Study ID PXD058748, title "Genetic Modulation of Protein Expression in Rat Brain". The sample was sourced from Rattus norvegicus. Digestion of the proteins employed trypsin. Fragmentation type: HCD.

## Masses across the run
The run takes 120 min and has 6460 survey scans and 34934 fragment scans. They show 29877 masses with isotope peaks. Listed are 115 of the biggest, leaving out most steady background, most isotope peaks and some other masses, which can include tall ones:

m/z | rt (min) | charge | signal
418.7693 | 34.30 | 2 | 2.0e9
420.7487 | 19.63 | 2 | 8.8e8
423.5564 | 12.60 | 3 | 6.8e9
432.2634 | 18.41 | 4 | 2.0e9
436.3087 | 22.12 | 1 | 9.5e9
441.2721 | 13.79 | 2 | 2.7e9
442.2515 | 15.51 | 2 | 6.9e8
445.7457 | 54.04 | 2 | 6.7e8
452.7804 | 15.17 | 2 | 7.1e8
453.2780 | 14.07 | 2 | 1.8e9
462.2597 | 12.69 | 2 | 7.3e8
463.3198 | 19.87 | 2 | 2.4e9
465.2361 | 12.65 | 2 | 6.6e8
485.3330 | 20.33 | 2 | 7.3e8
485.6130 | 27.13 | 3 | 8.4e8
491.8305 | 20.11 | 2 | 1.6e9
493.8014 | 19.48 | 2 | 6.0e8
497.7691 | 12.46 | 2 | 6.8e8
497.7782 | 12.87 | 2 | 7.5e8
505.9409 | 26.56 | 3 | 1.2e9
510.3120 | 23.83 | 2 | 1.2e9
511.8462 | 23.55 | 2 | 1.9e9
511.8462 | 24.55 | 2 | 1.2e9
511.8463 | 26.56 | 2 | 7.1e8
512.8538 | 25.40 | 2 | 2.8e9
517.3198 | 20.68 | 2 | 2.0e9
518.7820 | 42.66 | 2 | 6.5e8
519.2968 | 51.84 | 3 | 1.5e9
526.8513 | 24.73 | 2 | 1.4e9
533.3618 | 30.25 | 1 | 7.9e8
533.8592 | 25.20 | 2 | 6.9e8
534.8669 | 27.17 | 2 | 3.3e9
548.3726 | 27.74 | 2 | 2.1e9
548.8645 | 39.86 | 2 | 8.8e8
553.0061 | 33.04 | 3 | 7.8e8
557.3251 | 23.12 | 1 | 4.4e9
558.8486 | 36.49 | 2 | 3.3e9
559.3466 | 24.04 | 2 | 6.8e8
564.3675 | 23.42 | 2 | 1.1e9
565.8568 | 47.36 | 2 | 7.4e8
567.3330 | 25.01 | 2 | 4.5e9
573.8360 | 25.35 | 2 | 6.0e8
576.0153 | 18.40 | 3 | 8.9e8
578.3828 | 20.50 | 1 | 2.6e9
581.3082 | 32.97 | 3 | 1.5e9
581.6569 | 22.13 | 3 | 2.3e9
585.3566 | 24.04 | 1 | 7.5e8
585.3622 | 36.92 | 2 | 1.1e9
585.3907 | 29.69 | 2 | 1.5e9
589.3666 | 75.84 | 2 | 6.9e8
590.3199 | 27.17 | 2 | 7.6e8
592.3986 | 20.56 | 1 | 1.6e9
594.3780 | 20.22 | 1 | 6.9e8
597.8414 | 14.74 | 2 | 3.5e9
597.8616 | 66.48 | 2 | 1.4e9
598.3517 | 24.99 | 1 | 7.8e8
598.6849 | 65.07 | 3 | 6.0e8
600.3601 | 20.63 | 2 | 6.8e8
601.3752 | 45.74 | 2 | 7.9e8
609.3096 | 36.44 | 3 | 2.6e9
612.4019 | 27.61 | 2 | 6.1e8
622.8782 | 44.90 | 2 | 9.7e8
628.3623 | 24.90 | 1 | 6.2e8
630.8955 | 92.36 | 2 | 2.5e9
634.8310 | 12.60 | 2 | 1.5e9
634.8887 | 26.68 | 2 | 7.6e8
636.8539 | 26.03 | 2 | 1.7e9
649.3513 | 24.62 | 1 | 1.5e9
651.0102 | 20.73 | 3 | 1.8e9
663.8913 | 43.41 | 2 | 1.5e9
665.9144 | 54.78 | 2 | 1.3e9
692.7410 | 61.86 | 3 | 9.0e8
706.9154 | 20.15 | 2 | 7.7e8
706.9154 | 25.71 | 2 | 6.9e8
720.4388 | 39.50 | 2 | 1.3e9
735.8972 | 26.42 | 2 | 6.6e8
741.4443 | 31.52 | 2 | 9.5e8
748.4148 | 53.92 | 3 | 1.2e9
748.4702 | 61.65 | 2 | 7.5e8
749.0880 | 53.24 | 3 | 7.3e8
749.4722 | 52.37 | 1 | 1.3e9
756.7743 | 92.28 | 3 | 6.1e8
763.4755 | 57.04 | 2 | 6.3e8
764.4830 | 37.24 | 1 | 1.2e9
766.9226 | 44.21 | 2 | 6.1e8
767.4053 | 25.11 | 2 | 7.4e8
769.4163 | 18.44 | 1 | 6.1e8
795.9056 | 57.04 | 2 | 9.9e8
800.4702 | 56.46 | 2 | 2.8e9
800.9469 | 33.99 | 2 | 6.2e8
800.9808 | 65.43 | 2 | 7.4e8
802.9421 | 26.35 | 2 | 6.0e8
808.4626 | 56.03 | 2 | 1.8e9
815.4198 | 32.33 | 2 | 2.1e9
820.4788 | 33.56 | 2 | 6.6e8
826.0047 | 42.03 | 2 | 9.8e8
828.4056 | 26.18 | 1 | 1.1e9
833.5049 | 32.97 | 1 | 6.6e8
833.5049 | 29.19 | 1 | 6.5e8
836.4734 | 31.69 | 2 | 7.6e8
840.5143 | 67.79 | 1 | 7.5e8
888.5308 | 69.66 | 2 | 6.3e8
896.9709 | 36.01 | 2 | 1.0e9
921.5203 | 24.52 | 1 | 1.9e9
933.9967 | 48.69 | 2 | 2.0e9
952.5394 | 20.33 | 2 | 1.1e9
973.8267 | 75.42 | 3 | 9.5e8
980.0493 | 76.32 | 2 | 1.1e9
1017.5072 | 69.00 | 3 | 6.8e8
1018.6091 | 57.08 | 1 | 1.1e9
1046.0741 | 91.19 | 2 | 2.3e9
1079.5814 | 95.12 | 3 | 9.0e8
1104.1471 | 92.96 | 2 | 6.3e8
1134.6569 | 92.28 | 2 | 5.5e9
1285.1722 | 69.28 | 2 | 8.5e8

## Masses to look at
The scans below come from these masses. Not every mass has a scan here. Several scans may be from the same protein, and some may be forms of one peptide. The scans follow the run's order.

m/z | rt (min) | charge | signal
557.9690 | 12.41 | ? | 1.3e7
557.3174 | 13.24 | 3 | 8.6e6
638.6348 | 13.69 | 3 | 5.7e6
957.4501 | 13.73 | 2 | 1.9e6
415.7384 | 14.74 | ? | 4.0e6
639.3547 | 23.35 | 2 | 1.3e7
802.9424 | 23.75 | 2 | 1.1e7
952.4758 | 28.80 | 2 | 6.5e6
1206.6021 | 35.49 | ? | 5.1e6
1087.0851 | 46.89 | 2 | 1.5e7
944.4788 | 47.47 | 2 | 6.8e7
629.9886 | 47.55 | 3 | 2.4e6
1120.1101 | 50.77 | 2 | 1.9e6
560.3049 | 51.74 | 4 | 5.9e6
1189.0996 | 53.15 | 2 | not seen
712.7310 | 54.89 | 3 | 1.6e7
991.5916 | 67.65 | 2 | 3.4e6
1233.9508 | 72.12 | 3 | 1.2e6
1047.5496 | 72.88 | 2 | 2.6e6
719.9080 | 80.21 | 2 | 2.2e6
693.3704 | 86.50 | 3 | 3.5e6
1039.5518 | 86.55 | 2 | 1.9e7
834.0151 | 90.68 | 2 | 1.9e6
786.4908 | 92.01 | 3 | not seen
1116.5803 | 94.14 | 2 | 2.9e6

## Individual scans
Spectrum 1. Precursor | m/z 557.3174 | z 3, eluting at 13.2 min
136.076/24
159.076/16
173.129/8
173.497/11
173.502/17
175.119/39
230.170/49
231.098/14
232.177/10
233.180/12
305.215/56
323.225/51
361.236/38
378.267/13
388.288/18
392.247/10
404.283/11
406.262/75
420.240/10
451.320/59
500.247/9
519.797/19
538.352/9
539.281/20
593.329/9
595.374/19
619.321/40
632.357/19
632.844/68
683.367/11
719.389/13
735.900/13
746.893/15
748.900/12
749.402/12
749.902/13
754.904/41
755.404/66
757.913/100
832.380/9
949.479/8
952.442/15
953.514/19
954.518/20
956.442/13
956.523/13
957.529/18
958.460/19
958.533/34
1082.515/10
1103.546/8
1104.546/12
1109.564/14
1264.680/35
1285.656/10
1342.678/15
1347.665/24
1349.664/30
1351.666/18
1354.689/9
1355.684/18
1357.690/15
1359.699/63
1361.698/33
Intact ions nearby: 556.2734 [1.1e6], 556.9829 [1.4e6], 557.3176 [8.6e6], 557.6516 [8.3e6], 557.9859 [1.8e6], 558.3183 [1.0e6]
Annotation: y1 +K(tmtpro) at 451.320, y3(2+) +NR at 361.236, y6(2+) +STE at 519.797, y8 +PE at 1264.680, y8(2+) at 632.844, b1 +(tmtpro)-T at 406.262, b3 +PE at 632.357, b4 +S at 719.389, b6 +TE at 949.479, a1 at 378.267, whole tag at 305.215
Peptide: (tmtpro)-TPESTENRK(tmtpro) (confidence 0.95)

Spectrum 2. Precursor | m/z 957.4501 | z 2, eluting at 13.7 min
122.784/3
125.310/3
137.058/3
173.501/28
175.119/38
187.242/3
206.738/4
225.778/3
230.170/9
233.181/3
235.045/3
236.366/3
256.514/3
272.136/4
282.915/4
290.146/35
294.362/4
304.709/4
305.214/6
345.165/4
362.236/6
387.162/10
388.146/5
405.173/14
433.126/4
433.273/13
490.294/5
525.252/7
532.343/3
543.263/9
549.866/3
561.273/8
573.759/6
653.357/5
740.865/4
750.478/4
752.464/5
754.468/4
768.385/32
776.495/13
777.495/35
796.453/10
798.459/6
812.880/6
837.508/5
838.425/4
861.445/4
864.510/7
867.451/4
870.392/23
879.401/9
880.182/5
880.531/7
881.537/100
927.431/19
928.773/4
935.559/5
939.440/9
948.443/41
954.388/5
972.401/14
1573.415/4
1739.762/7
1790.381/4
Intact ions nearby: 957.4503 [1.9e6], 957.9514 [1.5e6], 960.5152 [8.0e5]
Annotation: y1 +R at 175.119, y2 +D at 290.146, y3 +D at 405.173, y4 +R at 561.273, y9(2+) at 573.759, b1 +(tmtpro)-G at 362.236, b2 +A at 433.273, b3 +G at 490.294, b4 +Y at 653.357, b5 +D at 768.385, b6 +V at 867.451, b12(2+) at 812.880, b13(2+) +D at 870.392, y2-18 at 272.136, y3-18 at 387.162, y3-17 at 388.146, y4-18 at 543.263, precursor-18(2+) at 948.443, whole tag at 305.214
Peptide: (tmtpro)-GAGYDVQENDRDDR (confidence 0.99)

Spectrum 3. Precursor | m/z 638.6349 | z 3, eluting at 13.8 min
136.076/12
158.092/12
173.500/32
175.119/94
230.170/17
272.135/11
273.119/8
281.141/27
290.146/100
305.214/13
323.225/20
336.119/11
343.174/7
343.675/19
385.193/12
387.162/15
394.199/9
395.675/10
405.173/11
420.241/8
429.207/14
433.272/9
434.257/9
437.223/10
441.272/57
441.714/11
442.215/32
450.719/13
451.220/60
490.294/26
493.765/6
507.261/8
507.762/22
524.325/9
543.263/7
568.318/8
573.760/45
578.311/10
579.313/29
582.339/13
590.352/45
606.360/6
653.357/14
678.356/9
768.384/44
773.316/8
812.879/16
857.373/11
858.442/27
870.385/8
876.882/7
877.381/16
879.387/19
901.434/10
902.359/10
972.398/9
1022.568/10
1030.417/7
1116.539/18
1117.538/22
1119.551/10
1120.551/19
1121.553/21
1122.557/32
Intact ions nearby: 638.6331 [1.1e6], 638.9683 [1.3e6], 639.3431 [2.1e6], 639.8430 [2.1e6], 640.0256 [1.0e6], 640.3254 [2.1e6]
The same neutral mass as scan 2, at another charge and at about the same time. Shared peaks include scan 2's b4, b5, b12(2+), b13(2+), y1, y2, y3 and y9(2+).
Annotation: y1 +R at 175.119, y2 +D at 290.146, y3 +D at 405.173, y4(2+) +R at 281.141, y6(2+) +ND at 395.675, y9(2+) +VQE at 573.760, b2 +(tmtpro)-GA at 433.272, b3 +G at 490.294, b4 +Y at 653.357, b5 +D at 768.384, b12(2+) at 812.879, b13(2+) +D at 870.385, y1-17 at 158.092, y2-18 at 272.135, y2-17 at 273.119, y3-18 at 387.162, y4-18 at 543.263, y6-17 at 773.316, y7-17 at 902.359, y8-17 at 1030.417, internal GYD at 336.119, Imm-Y at 136.076, whole tag at 305.214
Peptide: (tmtpro)-GAGYDVQENDRDDR (confidence 0.99)

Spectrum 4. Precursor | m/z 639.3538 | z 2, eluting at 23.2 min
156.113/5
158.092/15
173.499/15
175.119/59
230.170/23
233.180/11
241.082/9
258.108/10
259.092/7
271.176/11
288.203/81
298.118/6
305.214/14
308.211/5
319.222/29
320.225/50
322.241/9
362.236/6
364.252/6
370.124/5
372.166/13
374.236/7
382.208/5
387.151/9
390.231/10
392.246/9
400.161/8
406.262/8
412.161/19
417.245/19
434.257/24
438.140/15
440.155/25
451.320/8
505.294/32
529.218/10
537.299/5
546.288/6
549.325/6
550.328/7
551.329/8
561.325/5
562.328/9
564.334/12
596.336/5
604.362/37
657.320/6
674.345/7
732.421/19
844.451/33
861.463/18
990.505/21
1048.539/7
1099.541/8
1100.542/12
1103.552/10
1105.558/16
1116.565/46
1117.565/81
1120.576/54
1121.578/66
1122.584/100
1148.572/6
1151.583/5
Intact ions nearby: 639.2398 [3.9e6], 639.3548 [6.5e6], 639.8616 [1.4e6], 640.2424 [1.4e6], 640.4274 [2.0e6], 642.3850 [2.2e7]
Annotation: y1 +R at 175.119, y2 +L at 288.203, y3 +E at 417.245, y4 +E at 546.288, y5 +Q at 674.345, y7 +AV at 844.451, b1 +(tmtpro)-E at 434.257, b2 +A at 505.294, b3 +V at 604.362, b4 +Q at 732.421, b5 +E at 861.463, b6 +E at 990.505, y1-17 at 158.092, y2-17 at 271.176, y5-17 at 657.320, a1 at 406.262, internal QEE at 387.151, whole tag at 305.214
Peptide: (tmtpro)-EAVQEELR (confidence 0.99)

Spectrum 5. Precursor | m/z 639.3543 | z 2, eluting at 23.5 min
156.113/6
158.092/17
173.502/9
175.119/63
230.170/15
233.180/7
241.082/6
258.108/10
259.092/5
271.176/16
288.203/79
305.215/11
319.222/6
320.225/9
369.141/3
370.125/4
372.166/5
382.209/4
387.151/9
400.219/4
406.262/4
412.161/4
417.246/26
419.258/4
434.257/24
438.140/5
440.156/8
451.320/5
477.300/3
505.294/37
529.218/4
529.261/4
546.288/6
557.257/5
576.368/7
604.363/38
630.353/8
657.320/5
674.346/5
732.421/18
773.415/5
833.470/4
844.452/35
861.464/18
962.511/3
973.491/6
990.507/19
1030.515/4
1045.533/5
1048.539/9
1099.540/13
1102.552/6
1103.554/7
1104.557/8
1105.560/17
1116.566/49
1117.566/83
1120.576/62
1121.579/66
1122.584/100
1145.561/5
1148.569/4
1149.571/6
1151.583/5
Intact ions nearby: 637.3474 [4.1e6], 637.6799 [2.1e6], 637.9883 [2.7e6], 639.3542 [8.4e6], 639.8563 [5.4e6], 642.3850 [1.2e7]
The same precursor as scan 4 and at about the same time. Recurring here: scan 4's b5, b6, y1, y2, y3, y4, y5 and y7.
Annotation: y1 +R at 175.119, y2 +L at 288.203, y3 +E at 417.246, y4 +E at 546.288, y5 +Q at 674.346, y6 +V at 773.415, y7 +A at 844.452, b1 +(tmtpro)-E at 434.257, b2 +A at 505.294, b3 +V at 604.363, b4 +Q at 732.421, b5 +E at 861.464, b6 +E at 990.507, y1-17 at 158.092, y2-17 at 271.176, y3-17 at 400.219, y4-17 at 529.261, y5-17 at 657.320, a1 at 406.262, a2 at 477.300, a3 at 576.368, a5 at 833.470, a6 at 962.511, precursor-18(2+) at 630.353, internal EE-18 at 241.082, internal QE at 258.108, internal EE at 259.092, internal QEE-18 at 369.141, internal QEE at 387.151, whole tag at 305.215
Peptide: (tmtpro)-EAVQEELR (confidence 0.99)

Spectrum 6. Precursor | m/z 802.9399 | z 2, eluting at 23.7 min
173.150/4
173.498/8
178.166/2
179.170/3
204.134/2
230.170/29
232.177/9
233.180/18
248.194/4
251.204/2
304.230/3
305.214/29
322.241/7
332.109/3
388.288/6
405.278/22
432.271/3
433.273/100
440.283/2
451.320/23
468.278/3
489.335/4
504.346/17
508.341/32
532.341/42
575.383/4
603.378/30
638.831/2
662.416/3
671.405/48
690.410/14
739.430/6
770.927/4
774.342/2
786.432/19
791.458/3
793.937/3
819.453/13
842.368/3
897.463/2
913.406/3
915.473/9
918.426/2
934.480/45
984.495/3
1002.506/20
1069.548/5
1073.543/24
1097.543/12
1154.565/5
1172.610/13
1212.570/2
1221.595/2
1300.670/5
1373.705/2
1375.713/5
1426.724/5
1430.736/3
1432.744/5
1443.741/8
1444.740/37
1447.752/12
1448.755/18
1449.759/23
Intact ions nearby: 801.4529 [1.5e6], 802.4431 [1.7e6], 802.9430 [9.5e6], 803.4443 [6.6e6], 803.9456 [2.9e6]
Annotation: y1 +K(tmtpro) at 451.320, y2 +G at 508.341, y3 +Y at 671.405, y4 +D at 786.432, y5 +E at 915.473, y6 +S at 1002.506, y7 +A at 1073.543, y8 +V at 1172.610, b1 +(tmtpro)-Q at 433.273, b2 +V at 532.341, b3 +A at 603.378, b4 +S at 690.410, b5 +E at 819.453, b6 +D at 934.480, b7 +Y at 1097.543, b8 +G at 1154.565, y5-18 at 897.463, y6-18 at 984.495, a1 at 405.278, a2 at 504.346, a3 at 575.383, a4 at 662.416, a5 at 791.458, a7 at 1069.548, precursor-18(2+) at 793.937, internal SED at 332.109, whole tag at 305.214
Peptide: (tmtpro)-QVASEDYGK(tmtpro) (confidence 0.99)

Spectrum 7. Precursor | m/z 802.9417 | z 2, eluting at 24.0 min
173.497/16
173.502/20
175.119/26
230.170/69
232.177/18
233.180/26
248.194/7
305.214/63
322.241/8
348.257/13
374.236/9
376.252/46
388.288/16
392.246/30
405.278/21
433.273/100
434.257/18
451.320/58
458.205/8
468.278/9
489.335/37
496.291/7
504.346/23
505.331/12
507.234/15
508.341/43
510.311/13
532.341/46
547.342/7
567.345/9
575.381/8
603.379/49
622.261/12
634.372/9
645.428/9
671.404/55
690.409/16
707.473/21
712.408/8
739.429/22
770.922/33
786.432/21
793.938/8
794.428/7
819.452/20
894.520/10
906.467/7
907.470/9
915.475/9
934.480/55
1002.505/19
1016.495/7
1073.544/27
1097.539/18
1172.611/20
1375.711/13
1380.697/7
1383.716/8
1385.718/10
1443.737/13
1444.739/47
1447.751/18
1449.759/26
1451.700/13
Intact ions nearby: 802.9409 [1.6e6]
The same precursor as scan 6 and at about the same time. Recurring here: scan 6's y1, y2, y3, y4, y5, y6, y7 and y8.
Annotation: y1 +K(tmtpro) at 451.320, y2 +G at 508.341, y3 +Y at 671.404, y4 +D at 786.432, y5 +E at 915.475, y6 +S at 1002.505, y7 +A at 1073.544, y8 +V at 1172.611, b1 +(tmtpro)-Q at 433.273, b2 +V at 532.341, b3 +A at 603.379, b4 +S at 690.409, b5 +E at 819.452, b6 +D at 934.480, b7 +Y at 1097.539, a1 at 405.278, a2 at 504.346, a3 at 575.381, precursor-18(2+) at 793.938, precursor-17(2+) at 794.428, whole tag at 305.214
Peptide: (tmtpro)-QVASEDYGK(tmtpro) (confidence 0.99)

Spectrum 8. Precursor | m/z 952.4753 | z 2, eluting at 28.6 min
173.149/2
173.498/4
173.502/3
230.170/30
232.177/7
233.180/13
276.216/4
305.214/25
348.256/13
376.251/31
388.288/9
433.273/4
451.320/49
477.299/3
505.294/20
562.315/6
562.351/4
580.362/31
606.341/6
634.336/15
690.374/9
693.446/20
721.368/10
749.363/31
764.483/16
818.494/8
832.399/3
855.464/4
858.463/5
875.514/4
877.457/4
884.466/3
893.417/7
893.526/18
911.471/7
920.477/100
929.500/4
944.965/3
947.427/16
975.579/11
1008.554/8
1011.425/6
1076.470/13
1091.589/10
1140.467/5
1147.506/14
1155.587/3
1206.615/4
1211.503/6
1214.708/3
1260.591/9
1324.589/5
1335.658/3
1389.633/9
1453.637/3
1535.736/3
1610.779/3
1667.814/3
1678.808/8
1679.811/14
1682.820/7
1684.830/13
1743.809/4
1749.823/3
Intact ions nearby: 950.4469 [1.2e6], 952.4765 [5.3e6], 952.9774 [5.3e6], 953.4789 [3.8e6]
Annotation: y1 +K(tmtpro) at 451.320, y2 +E at 580.362, y3 +L at 693.446, y4 +A at 764.483, y5 +E at 893.526, y6 +D at 1008.554, y7 +M(ox) at 1155.587, b1 +(tmtpro)-A at 376.251, b2 +E at 505.294, b3 +E at 634.336, b4 +D at 749.363, b6 +M(ox)D at 1011.425, b7 +E at 1140.467, b8 +A at 1211.503, b9 +L at 1324.589, b10 +E at 1453.637, y2-18 at 562.351, y5-18 at 875.514, y7-64 at 1091.589, y8-64 at 1206.615, y9-64 at 1335.658, b5-64 at 832.399, b6-64 at 947.427, b7-64 at 1076.470, b8-64 at 1147.506, b9-64 at 1260.591, b10-64 at 1389.633, a1 at 348.256, a2 at 477.299, a3 at 606.341, a4 at 721.368, precursor-64(2+) at 920.477, whole tag at 305.214
Peptide: (tmtpro)-AEEDM(ox)DEALEK(tmtpro) (confidence 0.99)

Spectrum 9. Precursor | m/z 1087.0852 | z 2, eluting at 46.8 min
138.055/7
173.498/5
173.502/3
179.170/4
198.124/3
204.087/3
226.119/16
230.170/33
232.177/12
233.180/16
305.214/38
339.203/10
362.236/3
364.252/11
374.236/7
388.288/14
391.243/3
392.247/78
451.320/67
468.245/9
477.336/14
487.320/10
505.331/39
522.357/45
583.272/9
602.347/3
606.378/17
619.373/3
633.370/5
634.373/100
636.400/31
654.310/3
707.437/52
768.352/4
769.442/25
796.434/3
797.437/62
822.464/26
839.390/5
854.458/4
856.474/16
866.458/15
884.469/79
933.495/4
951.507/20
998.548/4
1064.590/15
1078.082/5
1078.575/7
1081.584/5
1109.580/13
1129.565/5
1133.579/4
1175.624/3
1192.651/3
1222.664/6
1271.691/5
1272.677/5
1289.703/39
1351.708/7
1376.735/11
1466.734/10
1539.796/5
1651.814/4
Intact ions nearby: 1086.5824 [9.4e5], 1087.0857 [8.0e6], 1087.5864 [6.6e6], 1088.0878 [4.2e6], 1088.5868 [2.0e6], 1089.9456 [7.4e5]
Annotation: y1 +K(tmtpro) at 451.320, y2 +A at 522.357, y3 +N at 636.400, y4 +A at 707.437, y5 +D at 822.464, y6 +E at 951.507, y7 +L at 1064.590, y8 +Q at 1192.651, y9 +P at 1289.703, y10 +S at 1376.735, y11 +Y at 1539.796, b1 +(tmtpro)-S at 392.247, b2 +I at 505.331, b3 +E at 634.373, b4 +Y at 797.437, b5 +S at 884.469, b7 +PQ at 1109.580, b8 +L at 1222.664, b9 +E at 1351.708, b10 +D at 1466.734, b12 +AN at 1651.814, y3-17 at 619.373, y6-18 at 933.495, y8-17 at 1175.624, y9-18 at 1271.691, y9-17 at 1272.677, b2-18 at 487.320, b5-18 at 866.458, a1 at 364.252, a2 at 477.336, a3 at 606.378, a4 at 769.442, a5 at 856.474, a7 at 1081.584, precursor-18(2+) at 1078.082, precursor-17(2+) at 1078.575, internal PQ-28 at 198.124, internal PQ at 226.119, internal PQL at 339.203, internal PQLE at 468.245, internal PQLED at 583.272, internal PQLEDA at 654.310, whole tag at 305.214
Peptide: (tmtpro)-SIEYSPQLEDANAK(tmtpro) (confidence 0.99)

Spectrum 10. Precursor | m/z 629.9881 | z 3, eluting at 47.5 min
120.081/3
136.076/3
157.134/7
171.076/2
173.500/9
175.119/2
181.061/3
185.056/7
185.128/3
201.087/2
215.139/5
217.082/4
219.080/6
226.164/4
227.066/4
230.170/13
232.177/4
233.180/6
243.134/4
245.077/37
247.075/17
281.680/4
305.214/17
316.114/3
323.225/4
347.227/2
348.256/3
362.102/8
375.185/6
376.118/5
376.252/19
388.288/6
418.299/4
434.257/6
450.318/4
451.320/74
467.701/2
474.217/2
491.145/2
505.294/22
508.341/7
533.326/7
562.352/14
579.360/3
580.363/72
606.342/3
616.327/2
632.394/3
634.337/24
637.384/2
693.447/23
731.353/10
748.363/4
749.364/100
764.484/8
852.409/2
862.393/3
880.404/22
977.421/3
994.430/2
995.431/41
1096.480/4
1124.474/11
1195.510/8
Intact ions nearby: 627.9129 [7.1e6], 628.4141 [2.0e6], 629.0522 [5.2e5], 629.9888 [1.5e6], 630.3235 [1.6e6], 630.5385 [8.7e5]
Compared with scan 8, the neutral mass is about 15.99 Da lighter. The peaks in common include scan 8's b1, b2, b3, b4, y1, y2, y3 and y4. Shifted by that mass: scan 8's b6 to 995.431, b7 to 1124.474, b8 to 1195.510.
Annotation: y1 +K(tmtpro) at 451.320, y1(2+) at 226.164, y2 +E at 580.363, y3 +L at 693.447, y3(2+) at 347.227, y4 +A at 764.484, b1 +(tmtpro)-A at 376.252, b2 +E at 505.294, b3 +E at 634.337, b4 +D at 749.364, b5 +M at 880.404, b6 +D at 995.431, b7 +E at 1124.474, b8 +A at 1195.510, y2-18 at 562.352, y2-18(2+) at 281.680, b3-18 at 616.327, b4-18 at 731.353, b5-18 at 862.393, b6-18 at 977.421, a1 at 348.256, a3 at 606.342, a5 at 852.409, a7 at 1096.480, internal AL-28 at 157.134, internal AL at 185.128, internal EA at 201.087, internal LE-28 at 215.139, internal ED-28 at 217.082, internal DM-28 at 219.080, internal ED-18 at 227.066, internal LE at 243.134, internal ED at 245.077, internal DM at 247.075, internal DEA at 316.114, internal DMD at 362.102, internal EDM at 376.118, internal EDMD at 491.145, whole tag at 305.214
Peptide: (tmtpro)-AEEDMDEALEK(tmtpro) (confidence 0.99)

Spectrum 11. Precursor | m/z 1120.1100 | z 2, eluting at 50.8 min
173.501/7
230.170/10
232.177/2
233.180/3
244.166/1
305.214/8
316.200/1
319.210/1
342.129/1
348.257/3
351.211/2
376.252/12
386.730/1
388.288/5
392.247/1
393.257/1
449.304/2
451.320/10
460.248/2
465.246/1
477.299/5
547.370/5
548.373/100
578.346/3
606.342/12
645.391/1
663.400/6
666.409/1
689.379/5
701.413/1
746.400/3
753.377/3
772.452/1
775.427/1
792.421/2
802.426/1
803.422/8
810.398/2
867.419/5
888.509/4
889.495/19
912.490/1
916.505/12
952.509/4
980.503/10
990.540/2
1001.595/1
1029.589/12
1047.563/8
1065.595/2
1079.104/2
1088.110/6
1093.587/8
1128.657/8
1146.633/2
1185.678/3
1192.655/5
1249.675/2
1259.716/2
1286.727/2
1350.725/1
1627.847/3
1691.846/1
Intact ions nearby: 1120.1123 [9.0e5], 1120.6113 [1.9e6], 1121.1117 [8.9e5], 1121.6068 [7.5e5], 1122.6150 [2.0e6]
Annotation: y1 +K(tmtpro) at 451.320, y2 +P at 548.373, y3 +D at 663.400, y5 +PE at 889.495, y6 +T at 990.540, y7 +G at 1047.563, y8 +V at 1146.633, y9 +L at 1259.716, b1 +(tmtpro)-A at 376.252, b2 +T at 477.299, b3 +E at 606.342, b4 +M(ox) at 753.377, b5 +G at 810.398, b6 +G at 867.419, b7 +I at 980.503, b8 +L at 1093.587, b9 +V at 1192.655, b10 +G at 1249.675, b11 +T at 1350.725, b14 +PED at 1691.846, y3-18 at 645.391, b4-64 at 689.379, b5-64 at 746.400, b6-64 at 803.422, b7-64 at 916.505, b8-64 at 1029.589, b9-64 at 1128.657, b10-64 at 1185.678, b11-64 at 1286.727, b14-64 at 1627.847, a1 at 348.257, a2 at 449.304, a3 at 578.346, a7 at 952.509, a8 at 1065.595, precursor-64(2+) at 1088.110, internal PED at 342.129, whole tag at 305.214
Peptide: (tmtpro)-ATEM(ox)GGILVGTPEDPK(tmtpro) (confidence 0.99)

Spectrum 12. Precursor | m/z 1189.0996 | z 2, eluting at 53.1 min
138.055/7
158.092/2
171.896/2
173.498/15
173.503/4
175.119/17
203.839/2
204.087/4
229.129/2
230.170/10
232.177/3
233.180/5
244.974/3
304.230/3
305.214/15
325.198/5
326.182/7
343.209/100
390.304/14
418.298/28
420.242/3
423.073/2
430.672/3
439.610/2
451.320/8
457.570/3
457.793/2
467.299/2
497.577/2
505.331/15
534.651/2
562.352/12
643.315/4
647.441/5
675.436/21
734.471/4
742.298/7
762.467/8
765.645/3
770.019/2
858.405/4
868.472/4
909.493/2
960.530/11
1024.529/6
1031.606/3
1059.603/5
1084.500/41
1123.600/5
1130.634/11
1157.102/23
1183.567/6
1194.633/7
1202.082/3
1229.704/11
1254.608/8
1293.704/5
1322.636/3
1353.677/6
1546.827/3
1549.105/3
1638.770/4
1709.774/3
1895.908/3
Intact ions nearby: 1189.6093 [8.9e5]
Annotation: y1 +R at 175.119, y3 +PA at 343.209, y6 +GQD at 643.315, y8 +NT at 858.405, y10 +PE at 1084.500, y11 +V at 1183.567, y12 +A at 1254.608, y13 +V at 1353.677, b1 +(tmtpro)-L at 418.298, b2 +S at 505.331, b3 +G at 562.352, b4 +I at 675.436, b5 +S at 762.467, b7 +M(ox)D at 1024.529, b8 +V at 1123.600, b9 +A at 1194.633, b10 +V at 1293.704, y1-17 at 158.092, y2-17 at 229.129, y3-18 at 325.198, y3-17 at 326.182, y16-64 at 1638.770, y19-64 at 1895.908, b7-64 at 960.530, b8-64 at 1059.603, b9-64 at 1130.634, b10-64 at 1229.704, a1 at 390.304, a4 at 647.441, a5 at 734.471, precursor-64(2+) at 1157.102, whole tag at 305.214
Peptide: (tmtpro)-LSGISM(ox)DVAVPENTGQDPAR (confidence 0.99)

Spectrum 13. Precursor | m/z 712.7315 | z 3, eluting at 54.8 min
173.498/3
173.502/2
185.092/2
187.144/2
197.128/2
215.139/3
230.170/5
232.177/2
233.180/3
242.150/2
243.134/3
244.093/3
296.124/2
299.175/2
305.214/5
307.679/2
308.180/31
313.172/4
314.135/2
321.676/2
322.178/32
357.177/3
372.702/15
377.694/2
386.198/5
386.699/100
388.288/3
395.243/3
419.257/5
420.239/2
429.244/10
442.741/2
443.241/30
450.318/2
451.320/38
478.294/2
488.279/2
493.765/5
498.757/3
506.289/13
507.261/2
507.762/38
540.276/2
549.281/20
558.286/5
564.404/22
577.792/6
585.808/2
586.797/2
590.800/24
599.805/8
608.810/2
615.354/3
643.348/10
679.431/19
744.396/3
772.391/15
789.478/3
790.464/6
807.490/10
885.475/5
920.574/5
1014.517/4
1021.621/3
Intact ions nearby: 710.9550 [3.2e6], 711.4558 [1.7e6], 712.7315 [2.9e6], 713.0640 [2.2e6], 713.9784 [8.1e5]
Annotation: y1 +K(tmtpro) at 451.320, y2 +I at 564.404, y3 +D at 679.431, y4 +Q at 807.490, y5 +L at 920.574, y6 +T at 1021.621, b1 +(tmtpro)-N at 419.257, b2 +S at 506.289, b3 +H at 643.348, b3(2+) at 322.178, b4 +E at 772.391, b4(2+) at 386.699, b5 +I at 885.475, b5(2+) at 443.241, b6 +E at 1014.517, b6(2+) at 507.762, b7(2+) +T at 558.286, b8(2+) +T at 608.810, y4-18 at 789.478, y4-17 at 790.464, y4-18(2+) at 395.243, b2-18 at 488.279, b3-18(2+) at 313.172, b4-18(2+) at 377.694, b6-18(2+) at 498.757, b7-18(2+) at 549.281, b8-18(2+) at 599.805, a2 at 478.294, a3 at 615.354, a4 at 744.396, internal TL-28 at 187.144, internal TL-18 at 197.128, internal TL at 215.139, internal LQ at 242.150, internal EI at 243.134, internal QD at 244.093, internal LQD at 357.177, whole tag at 305.214
Peptide: (tmtpro)-NSHEIETTLQDIK(tmtpro) (confidence 0.99)

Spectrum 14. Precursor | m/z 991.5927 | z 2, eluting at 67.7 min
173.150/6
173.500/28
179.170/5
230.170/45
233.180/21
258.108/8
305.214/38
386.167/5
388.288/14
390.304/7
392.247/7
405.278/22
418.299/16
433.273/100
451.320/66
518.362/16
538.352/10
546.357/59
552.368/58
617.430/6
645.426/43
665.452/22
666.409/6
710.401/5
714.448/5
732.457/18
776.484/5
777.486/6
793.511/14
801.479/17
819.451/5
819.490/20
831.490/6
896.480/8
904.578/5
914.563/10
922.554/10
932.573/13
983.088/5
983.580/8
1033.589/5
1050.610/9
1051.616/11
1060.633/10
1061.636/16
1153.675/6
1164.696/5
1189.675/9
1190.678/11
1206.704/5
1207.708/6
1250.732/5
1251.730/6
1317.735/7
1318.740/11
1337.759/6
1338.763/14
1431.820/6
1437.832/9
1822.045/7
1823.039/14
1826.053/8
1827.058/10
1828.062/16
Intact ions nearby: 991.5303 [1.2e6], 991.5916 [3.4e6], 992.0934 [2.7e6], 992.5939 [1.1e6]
Annotation: y1 +K(tmtpro) at 451.320, y2 +T at 552.368, y3 +I at 665.452, y4 +Q at 793.511, y5 +E at 922.554, y6 +Q at 1050.610, y8 +SI at 1250.732, y9 +S at 1337.759, b1 +(tmtpro)-Q at 433.273, b2 +I at 546.357, b3 +V at 645.426, b4 +S at 732.457, b5 +S at 819.490, b6 +I at 932.573, b7 +Q at 1060.633, b8 +E at 1189.675, b9 +Q at 1317.735, y4-17 at 776.484, y6-17 at 1033.589, y10-17(2+) at 710.401, b4-18 at 714.448, b5-18 at 801.479, b6-18 at 914.563, a1 at 405.278, a2 at 518.362, a3 at 617.430, a6 at 904.578, precursor-17(2+) at 983.088, internal QE at 258.108, internal QEQ at 386.167, whole tag at 305.214, y6 isotope at 1051.616, b8 isotope at 1190.678, y8 isotope at 1251.730, b9 isotope at 1318.740
Peptide: (tmtpro)-QIVSSIQEQITK(tmtpro) (confidence 0.99)

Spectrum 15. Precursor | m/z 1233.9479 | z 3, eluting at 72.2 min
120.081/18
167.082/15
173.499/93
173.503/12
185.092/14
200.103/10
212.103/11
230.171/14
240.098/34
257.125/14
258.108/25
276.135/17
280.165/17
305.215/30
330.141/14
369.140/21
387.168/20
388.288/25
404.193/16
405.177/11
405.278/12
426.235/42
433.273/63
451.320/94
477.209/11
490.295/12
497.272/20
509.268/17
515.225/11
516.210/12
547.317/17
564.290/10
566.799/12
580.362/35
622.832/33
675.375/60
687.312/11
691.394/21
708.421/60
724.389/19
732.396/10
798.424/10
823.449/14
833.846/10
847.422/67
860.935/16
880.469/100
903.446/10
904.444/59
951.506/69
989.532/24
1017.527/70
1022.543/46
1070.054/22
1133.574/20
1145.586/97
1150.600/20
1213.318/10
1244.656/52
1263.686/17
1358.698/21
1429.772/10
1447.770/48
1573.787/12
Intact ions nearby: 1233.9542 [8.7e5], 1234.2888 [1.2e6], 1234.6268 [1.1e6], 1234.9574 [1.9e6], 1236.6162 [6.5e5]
Annotation: y1 +K(tmtpro) at 451.320, y2 +E at 580.362, y3 +Q at 708.421, y4 +D at 823.449, y5 +G at 880.469, y6 +A at 951.506, y7 +A at 1022.543, y8 +Q at 1150.600, y9 +L at 1263.686, y11 +PS at 1447.770, y11(2+) at 724.389, b1 +(tmtpro)-Q at 433.273, b2 +G at 490.295, b3 +G at 547.317, b4 +Q at 675.375, b5 +G at 732.396, b6 +D at 847.422, b7 +G at 904.444, b8 +I at 1017.527, b9 +Q at 1145.586, b10 +V at 1244.656, b11 +N at 1358.698, b13 +SQ at 1573.787, y3-17 at 691.394, y8-17 at 1133.574, y8-18(2+) at 566.799, y11-18 at 1429.772, a1 at 405.278, a8 at 989.532, internal PS-18 at 167.082, internal PS at 185.092, internal QA at 200.103, internal QE-18 at 240.098, internal QQ at 257.125, internal QE at 258.108, internal QF at 276.135, internal NSQ at 330.141, internal QEF-18 at 387.168, internal QFQ at 404.193, internal QEF at 405.177, internal PSLQ at 426.235, internal NSQF at 477.209, internal PSLQA at 497.272, Imm-F at 120.081, whole tag at 305.215
Peptide: (tmtpro)-QGGQGDGIQVNSQFQQEFPSLQAAGDQEK(tmtpro) (confidence 0.90)

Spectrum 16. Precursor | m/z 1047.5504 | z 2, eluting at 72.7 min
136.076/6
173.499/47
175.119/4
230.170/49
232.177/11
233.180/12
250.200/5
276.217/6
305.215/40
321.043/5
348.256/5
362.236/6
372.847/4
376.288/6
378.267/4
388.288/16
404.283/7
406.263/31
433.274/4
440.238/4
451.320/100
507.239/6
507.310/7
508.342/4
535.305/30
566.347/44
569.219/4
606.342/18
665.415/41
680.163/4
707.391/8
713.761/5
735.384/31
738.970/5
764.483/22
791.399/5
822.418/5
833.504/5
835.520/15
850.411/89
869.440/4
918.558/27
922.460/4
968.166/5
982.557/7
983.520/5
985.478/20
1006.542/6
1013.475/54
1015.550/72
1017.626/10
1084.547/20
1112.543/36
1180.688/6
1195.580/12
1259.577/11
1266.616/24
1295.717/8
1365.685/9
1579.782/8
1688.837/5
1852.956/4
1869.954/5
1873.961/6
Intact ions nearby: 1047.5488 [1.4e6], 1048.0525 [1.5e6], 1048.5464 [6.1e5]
Annotation: y1 +K(tmtpro) at 451.320, y2 +D at 566.347, y3 +V at 665.415, y4 +V at 764.483, y5 +A at 835.520, y6 +M(ox) at 982.557, y12 at 1688.837, b1 +(tmtpro)-T at 406.263, b2 +E at 535.305, b3 +A at 606.342, b4 +E at 735.384, b5 +D at 850.411, b6 +Y at 1013.475, b7 +V at 1112.543, b8 +M(ox) at 1259.577, y6-64 at 918.558, y7-64 at 1017.626, y8-64 at 1180.688, y9-64 at 1295.717, b8-64 at 1195.580, b9-64 at 1266.616, b10-64 at 1365.685, b12-64 at 1579.782, a1 at 378.267, a2 at 507.310, a4 at 707.391, a5 at 822.418, a6 at 985.478, a7 at 1084.547, precursor-64(2+) at 1015.550, Imm-Y at 136.076, whole tag at 305.215
Peptide: (tmtpro)-TEAEDYVM(ox)AVVDK(tmtpro) (confidence 0.99)

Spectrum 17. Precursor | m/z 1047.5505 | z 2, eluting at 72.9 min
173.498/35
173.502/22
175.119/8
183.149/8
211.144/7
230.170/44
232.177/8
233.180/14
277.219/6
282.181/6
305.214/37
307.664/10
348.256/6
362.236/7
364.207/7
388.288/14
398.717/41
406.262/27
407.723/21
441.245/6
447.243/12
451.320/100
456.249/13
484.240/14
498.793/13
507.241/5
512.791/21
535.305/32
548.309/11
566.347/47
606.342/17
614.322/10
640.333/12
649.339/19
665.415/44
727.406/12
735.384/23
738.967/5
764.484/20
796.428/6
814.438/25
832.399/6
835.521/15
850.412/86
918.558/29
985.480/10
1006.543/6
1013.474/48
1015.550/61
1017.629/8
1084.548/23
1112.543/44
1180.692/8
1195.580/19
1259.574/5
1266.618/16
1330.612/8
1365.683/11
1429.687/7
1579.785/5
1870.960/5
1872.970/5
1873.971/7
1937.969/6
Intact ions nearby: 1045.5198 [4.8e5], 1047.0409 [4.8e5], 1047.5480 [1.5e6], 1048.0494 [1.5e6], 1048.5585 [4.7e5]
The same precursor as scan 16 and at about the same time. Recurring here: that scan's b6, b7, b8, y1, y2, y3, y4 and y5.
Annotation: y1 +K(tmtpro) at 451.320, y2 +D at 566.347, y3 +V at 665.415, y4 +V at 764.484, y5 +A at 835.521, b1 +(tmtpro)-T at 406.262, b2 +E at 535.305, b3 +A at 606.342, b4 +E at 735.384, b5 +D at 850.412, b6 +Y at 1013.474, b7 +V at 1112.543, b8 +M(ox) at 1259.574, b9 +A at 1330.612, b10 +V at 1429.687, y6-64 at 918.558, y7-64 at 1017.629, y8-64 at 1180.692, b5-18 at 832.399, b8-64 at 1195.580, b9-64 at 1266.618, b10-64 at 1365.683, b12-64 at 1579.785, a6 at 985.480, a7 at 1084.548, precursor-64(2+) at 1015.550, whole tag at 305.214
Peptide: (tmtpro)-TEAEDYVM(ox)AVVDK(tmtpro) (confidence 0.99)

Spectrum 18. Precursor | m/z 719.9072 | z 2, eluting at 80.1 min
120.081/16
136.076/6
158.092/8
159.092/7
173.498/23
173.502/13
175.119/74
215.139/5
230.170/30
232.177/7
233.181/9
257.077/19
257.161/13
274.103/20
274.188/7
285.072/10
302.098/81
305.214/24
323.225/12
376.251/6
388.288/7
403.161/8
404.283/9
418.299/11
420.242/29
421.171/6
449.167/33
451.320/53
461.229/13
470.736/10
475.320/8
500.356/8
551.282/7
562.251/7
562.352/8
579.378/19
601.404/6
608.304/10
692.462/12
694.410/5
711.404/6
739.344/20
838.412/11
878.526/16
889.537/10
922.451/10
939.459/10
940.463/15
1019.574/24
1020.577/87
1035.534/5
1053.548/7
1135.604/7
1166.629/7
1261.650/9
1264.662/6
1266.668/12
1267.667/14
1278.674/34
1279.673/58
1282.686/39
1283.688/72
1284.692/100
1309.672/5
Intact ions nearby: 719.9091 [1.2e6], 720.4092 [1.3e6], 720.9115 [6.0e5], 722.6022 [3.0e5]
Annotation: y1 +R at 175.119, y2 +V at 274.188, y4 +IL at 500.356, y5 +T at 601.404, y9 at 1019.574, b1 +(tmtpro)-D at 420.242, b2 +M at 551.282, b3 +G at 608.304, b4 +M at 739.344, b5 +V at 838.412, b6 +T at 939.459, y1-17 at 158.092, y2-17 at 257.161, whole tag at 305.214
Peptide: (tmtpro)-DMGMVTILVR (confidence 0.99)

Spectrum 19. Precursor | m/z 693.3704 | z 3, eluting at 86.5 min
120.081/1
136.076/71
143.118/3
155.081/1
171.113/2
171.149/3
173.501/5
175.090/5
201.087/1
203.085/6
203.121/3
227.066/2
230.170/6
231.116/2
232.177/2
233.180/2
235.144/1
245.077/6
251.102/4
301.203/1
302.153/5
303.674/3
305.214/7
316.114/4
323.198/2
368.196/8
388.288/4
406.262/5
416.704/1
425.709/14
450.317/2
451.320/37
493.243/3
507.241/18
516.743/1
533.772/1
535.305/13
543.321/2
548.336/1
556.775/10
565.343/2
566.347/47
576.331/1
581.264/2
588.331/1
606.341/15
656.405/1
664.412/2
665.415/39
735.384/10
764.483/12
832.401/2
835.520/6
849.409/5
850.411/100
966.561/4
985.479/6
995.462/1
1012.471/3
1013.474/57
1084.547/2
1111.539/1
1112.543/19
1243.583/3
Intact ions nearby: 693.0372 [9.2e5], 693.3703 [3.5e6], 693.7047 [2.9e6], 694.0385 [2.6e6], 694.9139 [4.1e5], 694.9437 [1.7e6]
Against scan 16, this peptide measures about 16.00 Da lighter. The peaks in common include scan 16's b5, b6, b7, y1, y2, y3, y4 and y5. Shifted by that mass: scan 16's b8 to 1243.583, y6 to 966.561.
Annotation: y1 +K(tmtpro) at 451.320, y2 +D at 566.347, y3 +V at 665.415, y4 +V at 764.483, y5 +A at 835.520, y6 +M at 966.561, b1 +(tmtpro)-T at 406.262, b2 +E at 535.305, b3 +A at 606.341, b4 +E at 735.384, b5 +D at 850.411, b6 +Y at 1013.474, b7 +V at 1112.543, b8 +M at 1243.583, y2-18 at 548.336, b3-18 at 588.331, b5-18 at 832.401, b6-18 at 995.462, a6 at 985.479, a7 at 1084.547, internal AV-28 at 143.118, internal AV at 171.113, internal MA-28 at 175.090, internal EA at 201.087, internal MA at 203.085, internal VM-28 at 203.121, internal ED-18 at 227.066, internal VM at 231.116, internal ED at 245.077, internal VMA at 302.153, internal AED at 316.114, Imm-Y at 136.076, whole tag at 305.214
Peptide: (tmtpro)-TEAEDYVMAVVDK(tmtpro) (confidence 0.99)

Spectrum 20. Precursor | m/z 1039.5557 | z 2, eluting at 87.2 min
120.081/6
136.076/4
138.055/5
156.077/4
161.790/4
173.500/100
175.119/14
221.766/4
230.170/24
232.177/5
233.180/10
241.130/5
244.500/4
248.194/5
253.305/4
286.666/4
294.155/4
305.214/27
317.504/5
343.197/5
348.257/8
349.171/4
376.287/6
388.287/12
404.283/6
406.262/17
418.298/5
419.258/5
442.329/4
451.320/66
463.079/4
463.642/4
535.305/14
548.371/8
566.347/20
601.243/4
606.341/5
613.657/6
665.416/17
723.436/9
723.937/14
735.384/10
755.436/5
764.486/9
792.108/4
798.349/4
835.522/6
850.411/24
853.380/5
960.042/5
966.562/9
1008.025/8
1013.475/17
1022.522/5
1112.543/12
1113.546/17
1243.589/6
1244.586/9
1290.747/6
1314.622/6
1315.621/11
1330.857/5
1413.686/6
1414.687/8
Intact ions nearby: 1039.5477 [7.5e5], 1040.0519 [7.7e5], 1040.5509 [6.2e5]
The same neutral mass as scan 19, in a different charge state. The peaks in common include that scan's b7, b8, y1, y2, y3, y4, y5 and y6.
Annotation: y1 +K(tmtpro) at 451.320, y2 +D at 566.347, y3 +V at 665.416, y4 +V at 764.486, y5 +A at 835.522, y6 +M at 966.562, b1 +(tmtpro)-T at 406.262, b2 +E at 535.305, b3 +A at 606.341, b4 +E at 735.384, b5 +D at 850.411, b6 +Y at 1013.475, b7 +V at 1112.543, b8 +M at 1243.589, b9 +A at 1314.622, b10 +V at 1413.686, Imm-Y at 136.076, whole tag at 305.214, b7 isotope at 1113.546, b8 isotope at 1244.586, b10 isotope at 1414.687
Peptide: (tmtpro)-TEAEDYVMAVVDK(tmtpro) (confidence 0.99)

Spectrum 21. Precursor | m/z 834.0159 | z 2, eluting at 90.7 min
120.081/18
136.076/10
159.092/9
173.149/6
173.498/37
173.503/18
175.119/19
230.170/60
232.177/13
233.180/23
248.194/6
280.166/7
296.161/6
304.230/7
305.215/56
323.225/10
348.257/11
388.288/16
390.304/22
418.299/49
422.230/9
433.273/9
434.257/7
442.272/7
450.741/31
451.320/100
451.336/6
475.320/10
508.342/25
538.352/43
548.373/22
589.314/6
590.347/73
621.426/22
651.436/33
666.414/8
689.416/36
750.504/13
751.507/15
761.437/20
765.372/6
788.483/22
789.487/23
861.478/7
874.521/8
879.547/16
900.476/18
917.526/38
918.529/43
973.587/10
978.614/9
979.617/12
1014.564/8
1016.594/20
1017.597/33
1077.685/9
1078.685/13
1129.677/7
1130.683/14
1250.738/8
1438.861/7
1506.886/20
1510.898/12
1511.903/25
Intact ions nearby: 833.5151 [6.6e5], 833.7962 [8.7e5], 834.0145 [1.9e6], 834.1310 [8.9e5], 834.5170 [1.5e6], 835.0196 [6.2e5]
Annotation: y1 +K(tmtpro) at 451.320, y2 +S at 538.352, y3 +L at 651.436, y4 +V at 750.504, y5 +E at 879.547, y6 +V at 978.614, y7 +V at 1077.685, b1 +(tmtpro)-L at 418.299, b2 +G at 475.320, b3 +D at 590.347, b4 +V at 689.416, b5 +V at 788.483, b6 +E at 917.526, b7 +V at 1016.594, b8 +L at 1129.677, a1 at 390.304, whole tag at 305.215, b6 isotope at 918.529
Peptide: (tmtpro)-LGDVVEVLSK(tmtpro) (confidence 0.99)

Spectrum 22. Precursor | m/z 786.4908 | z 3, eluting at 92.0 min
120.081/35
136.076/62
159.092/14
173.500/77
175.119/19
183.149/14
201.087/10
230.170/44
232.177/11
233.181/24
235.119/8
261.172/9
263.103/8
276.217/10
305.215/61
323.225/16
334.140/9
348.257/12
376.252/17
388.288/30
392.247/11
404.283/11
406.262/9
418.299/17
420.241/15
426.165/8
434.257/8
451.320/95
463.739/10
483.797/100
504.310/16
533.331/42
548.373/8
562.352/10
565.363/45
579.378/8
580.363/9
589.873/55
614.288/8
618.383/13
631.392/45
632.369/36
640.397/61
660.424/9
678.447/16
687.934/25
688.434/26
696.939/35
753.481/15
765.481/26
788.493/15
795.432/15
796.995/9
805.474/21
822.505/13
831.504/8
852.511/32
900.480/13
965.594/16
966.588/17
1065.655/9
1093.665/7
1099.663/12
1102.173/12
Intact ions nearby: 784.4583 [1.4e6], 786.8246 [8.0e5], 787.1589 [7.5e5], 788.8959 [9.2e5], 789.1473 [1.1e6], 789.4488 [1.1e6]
Annotation: y1 +K(tmtpro) at 451.320, y2 +N at 565.363, y3 +I at 678.447, y4 +S at 765.481, y5 +S at 852.511, y6 +L at 965.594, b3 +(tmtpro)-K(tmtpro)ND at 966.588, b3(2+) at 483.797, b4 +V at 1065.655, b4(2+) at 533.331, b5(2+) +L at 589.873, b6(2+) +T at 640.397, b7(2+) +L at 696.939, b8(2+) +L at 753.481, b9(2+) +S at 796.995, b6-18(2+) at 631.392, b7-18(2+) at 687.934, b10-18(2+) at 831.504, whole tag at 305.215, b7-18(2+) isotope at 688.434
Peptide: (tmtpro)-K(tmtpro)NDVLTLLSSINK(tmtpro) (confidence 0.99)

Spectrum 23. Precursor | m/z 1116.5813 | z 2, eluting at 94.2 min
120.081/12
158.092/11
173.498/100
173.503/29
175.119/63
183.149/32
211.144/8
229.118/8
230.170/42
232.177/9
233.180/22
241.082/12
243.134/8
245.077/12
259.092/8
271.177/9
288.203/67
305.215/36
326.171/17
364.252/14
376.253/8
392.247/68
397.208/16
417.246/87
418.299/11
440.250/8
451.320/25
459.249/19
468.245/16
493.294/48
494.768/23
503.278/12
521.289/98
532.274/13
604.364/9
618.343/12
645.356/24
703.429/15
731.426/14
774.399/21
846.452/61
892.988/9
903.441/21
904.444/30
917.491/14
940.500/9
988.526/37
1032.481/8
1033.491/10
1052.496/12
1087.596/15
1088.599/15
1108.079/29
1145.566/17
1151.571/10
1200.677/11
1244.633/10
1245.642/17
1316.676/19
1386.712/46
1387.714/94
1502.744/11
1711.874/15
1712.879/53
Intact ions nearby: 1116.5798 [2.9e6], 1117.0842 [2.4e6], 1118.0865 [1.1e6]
Annotation: y1 +R at 175.119, y2 +L at 288.203, y3 +E at 417.246, y4 +D at 532.274, y5 +L at 645.356, y6 +E at 774.399, y7 +E at 903.441, y8 +E at 1032.481, y9 +I at 1145.566, y10 +V at 1244.633, y12 +AA at 1386.712, y15 +PLD at 1711.874, b1 +(tmtpro)-S at 392.247, b2 +E at 521.289, b3 +P at 618.343, b4 +L at 731.426, b5 +D at 846.452, b6 +A at 917.491, b7 +A at 988.526, b8 +V at 1087.596, b9 +I at 1200.677, y1-17 at 158.092, y2-17 at 271.177, b2-18 at 503.278, a1 at 364.252, a2 at 493.294, a4 at 703.429, precursor-17(2+) at 1108.079, internal PL-28 at 183.149, internal PL at 211.144, internal LD at 229.118, internal EE-18 at 241.082, internal IE at 243.134, internal DE at 245.077, internal EE at 259.092, internal PLD at 326.171, internal PLDA at 397.208, internal PLDAA at 468.245, whole tag at 305.215, y8 isotope at 1033.491, b8 isotope at 1088.599
Peptide: (tmtpro)-SEPLDAAVIEEELDELR (confidence 0.99)

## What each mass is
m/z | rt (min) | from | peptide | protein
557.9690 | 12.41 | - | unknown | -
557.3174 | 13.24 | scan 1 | (tmtpro)-TPESTENRK(tmtpro) | Prrc2c
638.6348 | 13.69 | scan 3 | (tmtpro)-GAGYDVQENDRDDR | Syne1
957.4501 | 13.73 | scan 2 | (tmtpro)-GAGYDVQENDRDDR | Syne1
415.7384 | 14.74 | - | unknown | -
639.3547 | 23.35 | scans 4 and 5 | (tmtpro)-EAVQEELR | Syne1
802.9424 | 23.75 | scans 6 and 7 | (tmtpro)-QVASEDYGK(tmtpro) | Spta1
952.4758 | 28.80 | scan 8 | (tmtpro)-AEEDM(ox)DEALEK(tmtpro) | Map1b
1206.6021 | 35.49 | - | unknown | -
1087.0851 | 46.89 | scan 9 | (tmtpro)-SIEYSPQLEDANAK(tmtpro) | Hspg2
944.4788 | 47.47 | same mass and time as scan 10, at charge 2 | (tmtpro)-AEEDMDEALEK(tmtpro) | Map1b
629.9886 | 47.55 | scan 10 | (tmtpro)-AEEDMDEALEK(tmtpro) | Map1b
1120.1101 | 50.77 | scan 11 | (tmtpro)-ATEM(ox)GGILVGTPEDPK(tmtpro) | Ephx2
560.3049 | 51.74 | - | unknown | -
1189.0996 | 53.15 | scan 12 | (tmtpro)-LSGISM(ox)DVAVPENTGQDPAR | Hspg2
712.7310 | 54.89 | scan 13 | (tmtpro)-NSHEIETTLQDIK(tmtpro) | Spta1
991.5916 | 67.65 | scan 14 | (tmtpro)-QIVSSIQEQITK(tmtpro) | Syne1
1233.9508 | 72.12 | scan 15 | (tmtpro)-QGGQGDGIQVNSQFQQEFPSLQAAGDQEK(tmtpro) | Prrc2c
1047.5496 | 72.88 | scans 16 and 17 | (tmtpro)-TEAEDYVM(ox)AVVDK(tmtpro) | Map1b
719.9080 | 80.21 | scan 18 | (tmtpro)-DMGMVTILVR | Ephx2
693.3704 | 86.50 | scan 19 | (tmtpro)-TEAEDYVMAVVDK(tmtpro) | Map1b
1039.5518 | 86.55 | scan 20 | (tmtpro)-TEAEDYVMAVVDK(tmtpro) | Map1b
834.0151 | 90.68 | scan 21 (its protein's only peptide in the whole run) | (tmtpro)-LGDVVEVLSK(tmtpro) | Map3k9 (rests on one peptide)
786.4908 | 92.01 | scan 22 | (tmtpro)-K(tmtpro)NDVLTLLSSINK(tmtpro) | Spta1
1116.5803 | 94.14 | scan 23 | (tmtpro)-SEPLDAAVIEEELDELR | Syne1

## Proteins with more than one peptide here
- Scans 1 and 15: 2 peptides of Proline-rich coiled-coil 2C (Prrc2c, A0ABK0LXS5). These scans cover residues 126-154 and 356-364 of its 2864 residues.
- Scans 2, 3, 4, 5, 14 and 23: 4 peptides of Spectrin repeat containing nuclear envelope protein 1 (Syne1, A0ABK0LEP2). These scans cover residues 294-307, 2468-2479, 2799-2806 and 8180-8196 of its 8820 residues.
- Scans 6, 7, 13 and 22: 3 peptides of Spectrin alpha chain, erythrocytic 1 (Spta1, D4A678). These scans cover residues 707-715, 998-1010 and 1360-1372 of its 2415 residues.
- Scans 8, 10, 16, 17, 19 and 20: 2 peptides of Microtubule-associated protein 1B (Map1b, P15205). These scans cover residues 993-1003 and 1033-1045 of its 2461 residues.
- Scans 9 and 12: 2 peptides of Heparan sulfate proteoglycan 2 (Hspg2, F1LTJ5). These scans cover residues 93-106 and 1118-1137 of its 4408 residues.
- Scans 11 and 18: 2 peptides of Bifunctional epoxide hydrolase 2 (Ephx2, P80299). These scans cover residues 195-204 and 421-436 of its 554 residues.